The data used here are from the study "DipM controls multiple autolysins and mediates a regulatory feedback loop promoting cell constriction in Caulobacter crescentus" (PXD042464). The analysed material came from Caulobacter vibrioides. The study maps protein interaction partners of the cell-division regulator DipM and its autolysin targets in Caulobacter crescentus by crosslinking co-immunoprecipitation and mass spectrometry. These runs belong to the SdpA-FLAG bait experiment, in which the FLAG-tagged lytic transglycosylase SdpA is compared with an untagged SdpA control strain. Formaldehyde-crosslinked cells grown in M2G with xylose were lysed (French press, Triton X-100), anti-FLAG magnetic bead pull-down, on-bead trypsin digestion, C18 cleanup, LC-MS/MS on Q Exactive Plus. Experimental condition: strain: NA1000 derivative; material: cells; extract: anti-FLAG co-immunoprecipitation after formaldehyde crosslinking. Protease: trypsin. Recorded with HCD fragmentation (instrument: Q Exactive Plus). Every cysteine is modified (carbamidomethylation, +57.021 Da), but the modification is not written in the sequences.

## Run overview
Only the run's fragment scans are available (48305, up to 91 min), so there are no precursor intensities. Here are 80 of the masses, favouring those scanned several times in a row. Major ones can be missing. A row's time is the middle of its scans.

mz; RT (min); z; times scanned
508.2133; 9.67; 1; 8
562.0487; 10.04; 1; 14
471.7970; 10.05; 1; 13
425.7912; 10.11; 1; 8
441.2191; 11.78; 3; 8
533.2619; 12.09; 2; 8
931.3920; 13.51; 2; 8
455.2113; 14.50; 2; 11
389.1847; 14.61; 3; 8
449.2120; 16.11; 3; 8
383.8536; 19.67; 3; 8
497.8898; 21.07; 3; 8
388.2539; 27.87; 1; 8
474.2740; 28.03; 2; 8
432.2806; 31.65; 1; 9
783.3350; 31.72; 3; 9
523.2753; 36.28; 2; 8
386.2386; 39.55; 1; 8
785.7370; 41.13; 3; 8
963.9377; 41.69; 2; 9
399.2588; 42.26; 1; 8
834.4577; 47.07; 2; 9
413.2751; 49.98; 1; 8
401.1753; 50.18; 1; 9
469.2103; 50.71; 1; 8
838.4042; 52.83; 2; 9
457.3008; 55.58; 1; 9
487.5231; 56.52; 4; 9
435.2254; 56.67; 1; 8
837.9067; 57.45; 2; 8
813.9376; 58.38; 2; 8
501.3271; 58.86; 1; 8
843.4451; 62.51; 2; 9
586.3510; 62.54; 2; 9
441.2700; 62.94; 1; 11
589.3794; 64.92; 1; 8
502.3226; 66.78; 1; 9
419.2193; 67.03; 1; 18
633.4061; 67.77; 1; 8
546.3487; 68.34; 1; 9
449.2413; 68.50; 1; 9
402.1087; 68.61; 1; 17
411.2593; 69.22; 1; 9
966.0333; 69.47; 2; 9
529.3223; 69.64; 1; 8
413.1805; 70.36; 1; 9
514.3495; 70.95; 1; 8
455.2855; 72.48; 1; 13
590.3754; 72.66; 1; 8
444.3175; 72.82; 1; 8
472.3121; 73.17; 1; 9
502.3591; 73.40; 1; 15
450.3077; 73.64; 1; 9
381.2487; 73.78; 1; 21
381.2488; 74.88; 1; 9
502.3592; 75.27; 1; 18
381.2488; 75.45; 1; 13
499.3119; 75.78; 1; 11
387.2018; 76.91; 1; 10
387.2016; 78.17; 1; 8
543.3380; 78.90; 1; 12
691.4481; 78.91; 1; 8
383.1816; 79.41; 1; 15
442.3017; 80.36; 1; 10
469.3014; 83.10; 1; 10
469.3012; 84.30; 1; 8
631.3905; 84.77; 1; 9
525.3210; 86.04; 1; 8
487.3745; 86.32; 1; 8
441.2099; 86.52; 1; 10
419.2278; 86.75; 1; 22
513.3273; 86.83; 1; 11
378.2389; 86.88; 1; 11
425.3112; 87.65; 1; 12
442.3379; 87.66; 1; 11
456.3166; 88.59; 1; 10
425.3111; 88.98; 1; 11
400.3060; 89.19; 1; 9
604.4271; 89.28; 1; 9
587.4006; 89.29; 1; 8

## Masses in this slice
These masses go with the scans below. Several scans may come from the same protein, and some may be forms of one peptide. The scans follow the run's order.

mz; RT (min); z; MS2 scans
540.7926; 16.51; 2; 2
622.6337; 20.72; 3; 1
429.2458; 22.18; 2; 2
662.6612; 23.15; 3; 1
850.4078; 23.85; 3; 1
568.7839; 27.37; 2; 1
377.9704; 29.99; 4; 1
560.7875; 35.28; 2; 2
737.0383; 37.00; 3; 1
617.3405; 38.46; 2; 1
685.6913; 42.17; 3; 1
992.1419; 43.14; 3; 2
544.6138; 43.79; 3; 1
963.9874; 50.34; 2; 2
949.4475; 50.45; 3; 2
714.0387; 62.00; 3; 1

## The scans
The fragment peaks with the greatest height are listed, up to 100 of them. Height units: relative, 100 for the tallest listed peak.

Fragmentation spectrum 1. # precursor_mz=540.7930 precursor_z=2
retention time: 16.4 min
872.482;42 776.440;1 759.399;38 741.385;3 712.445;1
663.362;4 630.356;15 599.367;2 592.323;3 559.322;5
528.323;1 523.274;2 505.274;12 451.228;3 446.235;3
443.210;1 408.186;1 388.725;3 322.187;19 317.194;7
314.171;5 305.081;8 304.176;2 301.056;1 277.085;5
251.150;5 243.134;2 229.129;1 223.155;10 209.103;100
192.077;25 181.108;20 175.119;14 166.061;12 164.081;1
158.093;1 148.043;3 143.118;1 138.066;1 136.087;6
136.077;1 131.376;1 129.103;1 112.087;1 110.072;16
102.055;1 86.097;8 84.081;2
Peptide matches:
1. AHIEAIEAAR [confident]
Protein: Glutamyl-tRNA(Gln) amidotransferase subunit A (gatA, B8GZJ5)
Peaks accounted for: 175.12 [y1 +R], 317.19 [y3 +AA], 446.24 [y4 +E], 559.32 [y5 +I], 630.36 [y6 +A], 759.40 [y7 +E], 872.48 [y8 +I], 505.27 [y9^2 +H], 209.10 [b2 +AH], 322.19 [b3 +I], 451.23 [b4 +E], 158.09 [y1-NH3], 229.13 [y2-NH3], 741.39 [y7-H2O], 304.18 [b3-H2O], 181.11 [a2], 223.16 [internal HI-CO], 243.13 [internal IE], 251.15 [internal HI], 314.17 [internal IEA], 443.21 [internal EAIE], 86.10 [L/I immonium], 102.06 [E immonium], 110.07 [H immonium], 112.09 [R-NH3 immonium]

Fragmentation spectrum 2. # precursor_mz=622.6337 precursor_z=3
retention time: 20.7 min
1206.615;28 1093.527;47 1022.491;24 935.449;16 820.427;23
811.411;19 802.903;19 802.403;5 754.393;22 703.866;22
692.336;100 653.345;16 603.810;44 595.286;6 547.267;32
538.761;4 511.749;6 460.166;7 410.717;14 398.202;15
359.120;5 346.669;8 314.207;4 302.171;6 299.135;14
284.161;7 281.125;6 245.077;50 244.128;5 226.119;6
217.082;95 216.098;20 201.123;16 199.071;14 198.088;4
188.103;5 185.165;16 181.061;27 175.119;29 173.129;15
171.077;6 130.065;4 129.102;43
Peptide matches:
1. DENTTVIASDKPAAYDR [confident]
Protein: RNA polymerase sigma factor RpoD (rpoD, P52324)
Peaks accounted for: 175.12 [y1 +R], 595.29 [y5], 692.34 [y6 +P], 346.67 [y6^2], 820.43 [y7 +K], 410.72 [y7^2], 935.45 [y8 +D], 1022.49 [y9 +S], 511.75 [y9^2], 1093.53 [y10 +A], 547.27 [y10^2], 1206.62 [y11 +I], 603.81 [y11^2], 653.35 [y12^2 +V], 703.87 [y13^2 +T], 754.39 [y14^2 +T], 811.41 [y15^2 +N], 245.08 [b2 +DE], 359.12 [b3 +N], 460.17 [b4 +T], 538.76 [y10-NH3^2], 802.40 [y15-H2O^2], 802.90 [y15-NH3^2], 217.08 [a2], 173.13 [internal TV-CO], 188.10 [internal NT-CO], 198.09 [internal NT-H2O], 201.12 [internal TV], 216.10 [internal NT], 244.13 [internal DK], 284.16 [internal TTV-H2O], 302.17 [internal TTV], 314.21 [internal TVI]

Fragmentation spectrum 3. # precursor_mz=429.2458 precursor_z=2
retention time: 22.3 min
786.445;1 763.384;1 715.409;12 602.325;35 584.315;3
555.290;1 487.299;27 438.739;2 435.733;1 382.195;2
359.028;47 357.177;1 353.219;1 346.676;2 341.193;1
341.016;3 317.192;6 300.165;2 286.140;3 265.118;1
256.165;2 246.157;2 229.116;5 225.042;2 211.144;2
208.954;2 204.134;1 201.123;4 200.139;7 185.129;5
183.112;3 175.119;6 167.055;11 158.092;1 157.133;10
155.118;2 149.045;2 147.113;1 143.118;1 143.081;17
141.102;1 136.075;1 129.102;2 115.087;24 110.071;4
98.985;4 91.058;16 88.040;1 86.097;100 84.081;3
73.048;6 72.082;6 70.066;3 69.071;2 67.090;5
Peptide matches:
1. AAIDGLAAR [confident]
Protein: Glutamyl-tRNA(Gln) amidotransferase subunit A (gatA, B8GZJ5)
Peaks accounted for: 175.12 [y1 +R], 246.16 [y2 +A], 317.19 [y3 +A], 487.30 [y5 +GL], 602.33 [y6 +D], 715.41 [y7 +I], 786.45 [y8 +A], 143.08 [b2 +AA], 256.17 [b3 +I], 158.09 [y1-NH3], 300.17 [y3-NH3], 584.32 [y6-H2O], 115.09 [a2], 157.13 [internal AI-CO], 185.13 [internal AI], 201.12 [internal ID-CO], 229.12 [internal ID], 286.14 [internal IDG], 357.18 [internal AIDG], 86.10 [L/I immonium], 88.04 [D immonium]

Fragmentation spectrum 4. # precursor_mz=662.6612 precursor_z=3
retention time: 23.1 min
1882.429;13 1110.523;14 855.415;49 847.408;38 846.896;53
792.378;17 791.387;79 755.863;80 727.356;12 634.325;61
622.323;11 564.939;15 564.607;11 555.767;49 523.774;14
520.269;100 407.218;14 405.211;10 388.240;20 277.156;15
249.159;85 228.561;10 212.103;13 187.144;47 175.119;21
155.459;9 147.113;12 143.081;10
Peptide matches:
1. YLQAGADVEPEAPAADGRR [confident]
Protein: AcrR-family transcriptional regulator (CCNA_01235, A0A0H3C6V4)
Peaks accounted for: 175.12 [y1 +R], 388.24 [y3 +GR], 407.22 [y8^2], 520.27 [y10^2 +PE], 634.33 [y12^2 +VE], 727.36 [y14^2 +AD], 755.86 [y15^2 +G], 791.39 [y16^2 +A], 855.42 [y17^2 +Q], 277.16 [b2 +YL], 405.21 [b3 +Q], 846.90 [y17-NH3^2], 249.16 [a2], 143.08 [internal AA]

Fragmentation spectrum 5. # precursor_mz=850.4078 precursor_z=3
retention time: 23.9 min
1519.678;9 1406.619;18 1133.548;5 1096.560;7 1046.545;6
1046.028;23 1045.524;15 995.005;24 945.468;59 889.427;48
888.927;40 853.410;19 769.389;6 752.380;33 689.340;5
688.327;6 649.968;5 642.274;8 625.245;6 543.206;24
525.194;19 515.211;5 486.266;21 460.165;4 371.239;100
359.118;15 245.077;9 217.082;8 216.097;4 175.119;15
Compared with scan 2, the neutral mass is about 683.32 Da heavier. The peaks in common include that scan's b2, b3, b4 and y1. Shifted by that mass, divided by the ion's charge: that scan's y6^2 to 688.33 (y12^2 here), y7^2 to 752.38 (y13^2 here), y9^2 to 853.41 (y15^2 here), y10^2 to 888.93 (y16^2 here), y11^2 to 945.47 (y17^2 here).
Peptide matches:
1. DENTTVIASDKPAAYDRTDDPVR [confident]
Protein: RNA polymerase sigma factor RpoD (rpoD, P52324)
Peaks accounted for: 175.12 [y1 +R], 371.24 [y3 +PV], 486.27 [y4 +D], 688.33 [y12^2], 752.38 [y13^2 +K], 853.41 [y15^2 +SD], 888.93 [y16^2 +A], 945.47 [y17^2 +I], 995.01 [y18^2 +V], 1045.52 [y19^2 +T], 245.08 [b2 +DE], 359.12 [b3 +N], 460.17 [b4 +T], 543.21 [b5-H2O], 642.27 [b6-H2O], 217.08 [a2], 216.10 [internal NT], 889.43 [y16^2 isotope], 1046.03 [y19^2 isotope]

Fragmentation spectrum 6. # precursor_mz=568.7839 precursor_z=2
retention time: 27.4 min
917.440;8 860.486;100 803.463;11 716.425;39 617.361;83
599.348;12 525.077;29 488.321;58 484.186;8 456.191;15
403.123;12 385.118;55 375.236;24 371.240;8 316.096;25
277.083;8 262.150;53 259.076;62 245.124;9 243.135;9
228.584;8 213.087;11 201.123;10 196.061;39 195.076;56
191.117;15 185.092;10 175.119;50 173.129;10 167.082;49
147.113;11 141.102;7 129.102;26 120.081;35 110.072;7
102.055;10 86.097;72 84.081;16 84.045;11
Peptide matches:
1. EM(ox)GSVELLSR [confident]
Protein: RNA polymerase sigma factor RpoD (rpoD, P52324)
Peaks accounted for: 175.12 [y1 +R], 262.15 [y2 +S], 375.24 [y3 +L], 488.32 [y4 +L], 617.36 [y5 +E], 716.43 [y6 +V], 803.46 [y7 +S], 860.49 [y8 +G], 277.08 [b2 +EM(ox)], 245.12 [y2-NH3], 599.35 [y5-H2O], 213.09 [b2-CH4SO], 259.08 [b2-H2O], 316.10 [b3-H2O], 403.12 [b4-H2O], 102.06 [a1], 173.13 [internal LS-CO], 201.12 [internal LS], 243.14 [internal EL], 84.05 [E-H2O immonium], 86.10 [L/I immonium]

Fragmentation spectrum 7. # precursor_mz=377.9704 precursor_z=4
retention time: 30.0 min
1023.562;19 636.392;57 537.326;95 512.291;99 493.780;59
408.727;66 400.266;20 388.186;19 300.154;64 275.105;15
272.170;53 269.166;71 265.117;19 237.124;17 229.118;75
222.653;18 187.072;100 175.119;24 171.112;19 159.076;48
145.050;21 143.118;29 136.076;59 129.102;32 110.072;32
Peptide matches:
1. LDAVPTYLVHKPR [confident]
Protein: Dual-specificity RNA pseudouridine synthase RluF (CCNA_00898, A0A0H3C4W2)
Peaks accounted for: 175.12 [y1 +R], 272.17 [y2 +P], 400.27 [y3 +K], 537.33 [y4 +H], 269.17 [y4^2], 636.39 [y5 +V], 229.12 [b2 +LD], 300.15 [b3 +A], 143.12 [internal AV-CO], 159.08 [internal DA-CO], 171.11 [internal AV], 187.07 [internal DA], 237.12 [internal TY-CO], 265.12 [internal TY], 110.07 [H immonium], 136.08 [Y immonium]

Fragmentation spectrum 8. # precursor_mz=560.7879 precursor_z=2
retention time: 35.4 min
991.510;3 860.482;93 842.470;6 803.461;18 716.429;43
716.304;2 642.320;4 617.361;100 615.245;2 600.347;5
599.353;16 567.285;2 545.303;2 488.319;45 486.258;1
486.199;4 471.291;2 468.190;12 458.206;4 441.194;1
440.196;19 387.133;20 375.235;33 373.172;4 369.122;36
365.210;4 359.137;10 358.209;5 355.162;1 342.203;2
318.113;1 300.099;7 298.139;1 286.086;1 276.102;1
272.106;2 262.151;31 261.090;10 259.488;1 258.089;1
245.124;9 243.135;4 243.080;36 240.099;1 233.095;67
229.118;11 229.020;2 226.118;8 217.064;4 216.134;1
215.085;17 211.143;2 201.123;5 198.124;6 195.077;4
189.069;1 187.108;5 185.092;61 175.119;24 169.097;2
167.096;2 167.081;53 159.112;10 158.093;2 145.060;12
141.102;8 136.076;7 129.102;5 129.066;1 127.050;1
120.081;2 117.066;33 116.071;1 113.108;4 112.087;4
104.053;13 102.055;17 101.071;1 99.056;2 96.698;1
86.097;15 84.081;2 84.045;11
Relative to scan 6, the neutral mass is about 15.99 Da lighter. Recurring here: that scan's y1, y2, y3, y4, y5, y6, y7 and y8. Shifted by that mass: scan 6's b2 to 261.09.
Peptide matches:
1. EMGSVELLSR [confident]
Protein: RNA polymerase sigma factor RpoD (rpoD, P52324)
Peaks accounted for: 175.12 [y1 +R], 262.15 [y2 +S], 375.24 [y3 +L], 488.32 [y4 +L], 617.36 [y5 +E], 716.43 [y6 +V], 803.46 [y7 +S], 860.48 [y8 +G], 261.09 [b2 +EM], 318.11 [b3 +G], 158.09 [y1-NH3], 245.12 [y2-NH3], 358.21 [y3-NH3], 471.29 [y4-NH3], 599.35 [y5-H2O], 842.47 [y8-H2O], 243.08 [b2-H2O], 300.10 [b3-H2O], 387.13 [b4-H2O], 486.20 [b5-H2O], 615.25 [b6-H2O], 102.06 [a1], 233.10 [a2], 117.07 [internal GS-CO], 127.05 [internal GS-H2O], 145.06 [internal GS], 159.11 [internal SV-CO], 169.10 [internal SV-H2O], 187.11 [internal SV], 189.07 [internal MG], 201.12 [internal LS], 229.12 [internal VE], 243.14 [internal EL], 258.09 [internal MGS-H2O], 276.10 [internal MGS], 342.20 [internal VEL], 373.17 [internal GSVE], 84.05 [E-H2O immonium], 86.10 [L/I immonium], 104.05 [M immonium], 112.09 [R-NH3 immonium]

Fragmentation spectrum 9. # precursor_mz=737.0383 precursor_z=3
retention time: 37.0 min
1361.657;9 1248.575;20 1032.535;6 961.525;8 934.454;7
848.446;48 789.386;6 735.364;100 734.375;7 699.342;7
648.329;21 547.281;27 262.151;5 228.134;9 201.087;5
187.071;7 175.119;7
Peptide matches:
1. VKVGEDAYGEEALISTGEVSR [fairly confident]
Protein: Arginine N-succinyltransferase, beta chain (CCNA_01678, A0A0H3CA03)
Peaks accounted for: 175.12 [y1 +R], 262.15 [y2 +S], 547.28 [y5 +GEV], 648.33 [y6 +T], 735.36 [y7 +S], 848.45 [y8 +I], 961.53 [y9 +L], 1248.58 [b12], 1361.66 [b13 +L], 187.07 [internal GE], 201.09 [internal EA]

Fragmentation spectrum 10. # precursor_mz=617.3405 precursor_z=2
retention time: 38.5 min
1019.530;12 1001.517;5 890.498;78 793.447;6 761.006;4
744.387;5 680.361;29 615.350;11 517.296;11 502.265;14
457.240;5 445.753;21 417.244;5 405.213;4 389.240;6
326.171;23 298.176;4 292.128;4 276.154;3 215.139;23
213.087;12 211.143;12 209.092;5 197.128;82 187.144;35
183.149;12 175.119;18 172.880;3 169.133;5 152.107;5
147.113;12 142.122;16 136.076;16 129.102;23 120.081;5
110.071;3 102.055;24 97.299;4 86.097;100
Peptide matches:
1. LTEPLYQLEK [confident]
Protein: Zinc dependent phospholipase C/S1-P1 nuclease-family protein (CCNA_01183, A0A0H3C6P5)
Peaks accounted for: 147.11 [y1 +K], 276.15 [y2 +E], 389.24 [y3 +L], 517.30 [y4 +Q], 680.36 [y5 +Y], 793.45 [y6 +L], 890.50 [y7 +P], 445.75 [y7^2], 215.14 [b2 +LT], 129.10 [y1-H2O], 197.13 [b2-H2O], 326.17 [b3-H2O], 187.14 [a2], 183.15 [internal PL-CO], 211.14 [internal PL], 292.13 [internal YQ], 405.21 [internal LYQ], 502.27 [internal PLYQ], 615.35 [internal PLYQL], 744.39 [internal PLYQLE], 86.10 [L/I immonium], 102.06 [E immonium], 136.08 [Y immonium]

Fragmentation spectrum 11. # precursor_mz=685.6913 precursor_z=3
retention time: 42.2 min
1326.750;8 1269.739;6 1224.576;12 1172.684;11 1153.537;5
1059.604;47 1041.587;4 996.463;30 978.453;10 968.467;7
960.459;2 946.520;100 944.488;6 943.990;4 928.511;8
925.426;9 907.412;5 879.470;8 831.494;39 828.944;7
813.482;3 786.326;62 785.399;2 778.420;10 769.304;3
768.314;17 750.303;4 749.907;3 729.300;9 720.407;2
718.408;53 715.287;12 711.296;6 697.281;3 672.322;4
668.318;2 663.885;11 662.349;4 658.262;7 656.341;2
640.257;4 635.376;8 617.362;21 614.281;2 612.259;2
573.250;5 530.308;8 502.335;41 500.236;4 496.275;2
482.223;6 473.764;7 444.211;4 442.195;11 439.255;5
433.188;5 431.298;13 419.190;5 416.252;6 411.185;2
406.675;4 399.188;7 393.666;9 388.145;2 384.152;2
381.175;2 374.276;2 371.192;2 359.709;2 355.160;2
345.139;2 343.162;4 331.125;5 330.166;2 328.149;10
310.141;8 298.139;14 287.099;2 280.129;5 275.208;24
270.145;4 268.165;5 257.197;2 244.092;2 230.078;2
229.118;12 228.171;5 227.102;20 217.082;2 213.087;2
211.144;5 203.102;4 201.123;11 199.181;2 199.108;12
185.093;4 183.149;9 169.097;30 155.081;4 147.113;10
Peptide matches:
1. APETTGGDGPLLDLTDAGVKK [confident]
Protein: RNA polymerase sigma factor RpoD (rpoD, P52324)
Peaks accounted for: 147.11 [y1 +K], 275.21 [y2 +K], 374.28 [y3 +V], 431.30 [y4 +G], 502.34 [y5 +A], 617.36 [y6 +D], 718.41 [y7 +T], 359.71 [y7^2], 831.49 [y8 +L], 416.25 [y8^2], 946.52 [y9 +D], 473.76 [y9^2], 1059.60 [y10 +L], 530.31 [y10^2], 1172.68 [y11 +L], 1269.74 [y12 +P], 635.38 [y12^2], 663.89 [y13^2 +G], 749.91 [y15^2 +GD], 778.42 [y16^2 +G], 828.94 [y17^2 +T], 879.47 [y18^2 +T], 943.99 [y19^2 +E], 169.10 [b2 +AP], 298.14 [b3 +E], 399.19 [b4 +T], 500.24 [b5 +T], 614.28 [b7 +GG], 729.30 [b8 +D], 786.33 [b9 +G], 996.46 [b11 +PL], 1224.58 [b13 +LD], 257.20 [y2-H2O], 813.48 [y8-H2O], 928.51 [y9-H2O], 1041.59 [y10-H2O], 280.13 [b3-H2O], 381.18 [b4-H2O], 482.22 [b5-H2O], 711.30 [b8-H2O], 768.31 [b9-H2O], 978.45 [b11-H2O], 270.15 [a3], 371.19 [a4], 968.47 [a11], 155.08 [internal GP], 183.15 [internal PL-CO], 185.09 [internal TT-H2O], 199.11 [internal PE-CO], 201.12 [internal LD-CO], 203.10 [internal TT], 211.14 [internal PL], 217.08 [internal TD], 227.10 [internal PE], 228.17 [internal VK], 229.12 [internal LD], 230.08 [internal GGD], 244.09 [internal DAG], 268.17 [internal GPL], 287.10 [internal GGDG], 310.14 [internal PET-H2O], 328.15 [internal PET], 330.17 [internal DLT], 331.13 [internal TGGD], 343.16 [internal DAGV], 345.14 [internal TDAG], 439.26 [internal PLLD], 944.49 [y19^2 isotope]

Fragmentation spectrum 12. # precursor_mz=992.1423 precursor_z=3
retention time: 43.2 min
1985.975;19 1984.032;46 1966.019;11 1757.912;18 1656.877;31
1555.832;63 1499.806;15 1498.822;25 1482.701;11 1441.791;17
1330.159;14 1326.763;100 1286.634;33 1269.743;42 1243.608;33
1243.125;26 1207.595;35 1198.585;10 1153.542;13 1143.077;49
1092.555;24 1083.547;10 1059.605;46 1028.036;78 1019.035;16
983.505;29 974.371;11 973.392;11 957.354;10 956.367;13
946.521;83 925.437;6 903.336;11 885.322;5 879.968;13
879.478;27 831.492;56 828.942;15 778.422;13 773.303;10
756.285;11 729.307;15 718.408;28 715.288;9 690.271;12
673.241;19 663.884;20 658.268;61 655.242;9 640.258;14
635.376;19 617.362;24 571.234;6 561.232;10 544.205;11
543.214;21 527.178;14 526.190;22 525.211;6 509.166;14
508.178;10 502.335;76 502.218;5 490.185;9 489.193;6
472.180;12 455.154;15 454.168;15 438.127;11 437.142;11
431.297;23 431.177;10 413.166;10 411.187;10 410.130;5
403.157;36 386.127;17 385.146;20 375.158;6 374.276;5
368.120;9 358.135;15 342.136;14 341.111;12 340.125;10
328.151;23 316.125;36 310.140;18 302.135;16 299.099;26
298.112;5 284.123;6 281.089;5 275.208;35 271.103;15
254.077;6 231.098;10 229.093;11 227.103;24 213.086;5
Against scan 11, the neutral mass is about 919.35 Da heavier. Recurring here: that scan's y8, y9, y10, y12, y12^2, y13^2, y16^2 and y17^2.
Peptide matches:
1. SNNSSAETEAPETTGGDGPLLDLTDAGVKK [confident]
Protein: RNA polymerase sigma factor RpoD (rpoD, P52324)
Peaks accounted for: 275.21 [y2 +KK], 374.28 [y3 +V], 431.30 [y4 +G], 502.34 [y5 +A], 617.36 [y6 +D], 718.41 [y7 +T], 831.49 [y8 +L], 946.52 [y9 +D], 1059.61 [y10 +L], 1269.74 [y12 +PL], 635.38 [y12^2], 1326.76 [y13 +G], 663.88 [y13^2], 1441.79 [y14 +D], 1498.82 [y15 +G], 1555.83 [y16 +G], 778.42 [y16^2], 1656.88 [y17 +T], 828.94 [y17^2], 1757.91 [y18 +T], 1984.03 [y20 +PE], 1028.04 [y21^2 +A], 1092.56 [y22^2 +E], 1143.08 [y23^2 +T], 1207.60 [y24^2 +E], 1243.13 [y25^2 +A], 1286.63 [y26^2 +S], 1330.16 [y27^2 +S], 316.13 [b3 +SNN], 403.16 [b4 +S], 490.19 [b5 +S], 561.23 [b6 +A], 690.27 [b7 +E], 1966.02 [y20-H2O], 983.51 [y20-H2O^2], 1019.04 [y21-H2O^2], 1083.55 [y22-H2O^2], 1198.59 [y24-H2O^2], 298.11 [b3-H2O], 299.10 [b3-NH3], 385.15 [b4-H2O], 386.13 [b4-NH3], 472.18 [b5-H2O], 543.21 [b6-H2O], 544.21 [b6-NH3], 673.24 [b7-NH3], 773.30 [b8-H2O], 903.34 [b9-NH3], 973.39 [b10-H2O], 974.37 [b10-NH3], 213.09 [internal ET-H2O], 227.10 [internal PE], 229.09 [internal NN], 231.10 [internal ET], 284.12 [internal AET-H2O], 302.14 [internal AET], 310.14 [internal PET-H2O], 328.15 [internal PET], 431.18 [internal AETE]

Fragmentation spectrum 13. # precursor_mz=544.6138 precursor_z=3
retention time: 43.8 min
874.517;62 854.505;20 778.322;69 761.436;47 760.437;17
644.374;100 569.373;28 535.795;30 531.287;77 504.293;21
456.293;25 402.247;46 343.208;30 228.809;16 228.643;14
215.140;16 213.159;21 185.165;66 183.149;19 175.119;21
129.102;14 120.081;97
Peptide matches:
1. KEEDFEPLIEINR [fairly confident]
Protein: Protein FlaF (flaF, P21295)
Peaks accounted for: 175.12 [y1 +R], 402.25 [y3 +IN], 531.29 [y4 +E], 644.37 [y5 +I], 854.51 [y7 +PL], 778.32 [b6], 120.08 [F immonium]

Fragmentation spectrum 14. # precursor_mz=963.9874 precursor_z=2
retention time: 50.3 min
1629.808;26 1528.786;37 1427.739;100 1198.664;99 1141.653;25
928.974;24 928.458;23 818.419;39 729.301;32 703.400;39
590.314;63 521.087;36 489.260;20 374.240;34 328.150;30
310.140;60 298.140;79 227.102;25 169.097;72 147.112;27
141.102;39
Against scan 11, the neutral mass is about 128.09 Da lighter. Recurring here: that scan's b2, b3, b8 and y1. Shifted by that mass: scan 11's y5 to 374.24 (y4 here), y6 to 489.26 (y5 here), y7 to 590.31 (y6 here), y8 to 703.40 (y7 here), y9 to 818.42 (y8 here).
Peptide matches:
1. APETTGGDGPLLDLTDAGVK [confident]
Protein: RNA polymerase sigma factor RpoD (rpoD, P52324)
Peaks accounted for: 147.11 [y1 +K], 374.24 [y4 +AGV], 489.26 [y5 +D], 590.31 [y6 +T], 703.40 [y7 +L], 818.42 [y8 +D], 1141.65 [y11 +PLL], 1198.66 [y12 +G], 1427.74 [y15 +GGD], 1528.79 [y16 +T], 1629.81 [y17 +T], 928.46 [y19^2 +PE], 169.10 [b2 +AP], 298.14 [b3 +E], 729.30 [b8], 141.10 [a2], 227.10 [internal PE], 310.14 [internal PET-H2O], 328.15 [internal PET]

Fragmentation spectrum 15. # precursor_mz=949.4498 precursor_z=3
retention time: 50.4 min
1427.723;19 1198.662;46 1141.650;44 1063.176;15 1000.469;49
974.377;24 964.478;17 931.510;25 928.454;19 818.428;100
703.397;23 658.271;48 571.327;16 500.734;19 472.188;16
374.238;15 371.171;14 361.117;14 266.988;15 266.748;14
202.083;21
Relative to scan 12, this peptide measures about 128.08 Da lighter. Moved by the same mass, divided by the ion's charge: that scan's y9 to 818.43 (y8 here), y10 to 931.51 (y9 here), y12 to 1141.65 (y11 here), y12^2 to 571.33 (y11^2 here), y13 to 1198.66 (y12 here).
Peptide matches:
1. SNNSSAETEAPETTGGDGPLLDLTDAGVK [fairly confident]
Protein: RNA polymerase sigma factor RpoD (rpoD, P52324)
Peaks accounted for: 374.24 [y4], 703.40 [y7 +LTD], 818.43 [y8 +D], 931.51 [y9 +L], 1141.65 [y11 +PL], 571.33 [y11^2], 1198.66 [y12 +G], 1427.72 [y15 +GGD], 928.45 [y19^2], 202.08 [b2 +SN], 974.38 [b10-NH3]

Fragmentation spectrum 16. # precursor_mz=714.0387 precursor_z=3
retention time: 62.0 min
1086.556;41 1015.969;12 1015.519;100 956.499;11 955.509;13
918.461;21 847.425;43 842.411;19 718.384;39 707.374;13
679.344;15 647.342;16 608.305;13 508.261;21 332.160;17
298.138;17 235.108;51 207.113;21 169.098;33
Peptide matches:
1. YALPAYYIVAPAEASSNLAR [confident]
Protein: Glutamyl-tRNA(Gln) amidotransferase subunit A (gatA, B8GZJ5)
Peaks accounted for: 647.34 [y6], 718.38 [y7 +A], 847.43 [y8 +E], 918.46 [y9 +A], 1015.52 [y10 +P], 508.26 [y10^2], 1086.56 [y11 +A], 235.11 [b2 +YA], 679.34 [b6], 842.41 [b7 +Y], 207.11 [a2], 169.10 [internal PA], 298.14 [internal PAE], 332.16 [internal PAY], 608.31 [internal PAYYI], 707.37 [internal PAYYIV]

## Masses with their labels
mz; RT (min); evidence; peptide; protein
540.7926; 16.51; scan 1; AHIEAIEAAR; gatA
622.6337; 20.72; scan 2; DENTTVIASDKPAAYDR; rpoD
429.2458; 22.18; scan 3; AAIDGLAAR; gatA
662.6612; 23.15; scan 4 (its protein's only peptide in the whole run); YLQAGADVEPEAPAADGRR; AcrR-family transcriptional regulator (A0A0H3C6V4) (rests on one peptide)
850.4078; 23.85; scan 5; DENTTVIASDKPAAYDRTDDPVR; rpoD
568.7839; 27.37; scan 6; EM(ox)GSVELLSR; rpoD
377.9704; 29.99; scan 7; LDAVPTYLVHKPR; Dual-specificity RNA pseudouridine synthase RluF (A0A0H3C4W2)
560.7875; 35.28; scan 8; EMGSVELLSR; rpoD
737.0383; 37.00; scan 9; VKVGEDAYGEEALISTGEVSR; Arginine N-succinyltransferase, beta chain (A0A0H3CA03)
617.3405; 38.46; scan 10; LTEPLYQLEK; Zinc dependent phospholipase C/S1-P1 nuclease-family protein (A0A0H3C6P5)
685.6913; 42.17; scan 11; APETTGGDGPLLDLTDAGVKK; rpoD
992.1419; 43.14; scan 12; SNNSSAETEAPETTGGDGPLLDLTDAGVKK; rpoD
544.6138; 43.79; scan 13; KEEDFEPLIEINR; flaF
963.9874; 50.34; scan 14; APETTGGDGPLLDLTDAGVK; rpoD
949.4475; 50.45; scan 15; SNNSSAETEAPETTGGDGPLLDLTDAGVK; rpoD
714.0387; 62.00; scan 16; YALPAYYIVAPAEASSNLAR; gatA

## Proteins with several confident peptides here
- Scans 1, 3 and 16: 3 peptides of Glutamyl-tRNA(Gln) amidotransferase subunit A (gatA, B8GZJ5). These scans cover residues 10-18, 28-37 and 307-326 of its 489 residues.
- Scans 2, 5, 6, 8, 11, 12, 14 and 15: 7 peptides of RNA polymerase sigma factor RpoD (rpoD, P52324). These scans cover residues 2-31, 94-116 and 121-130 of its 652 residues.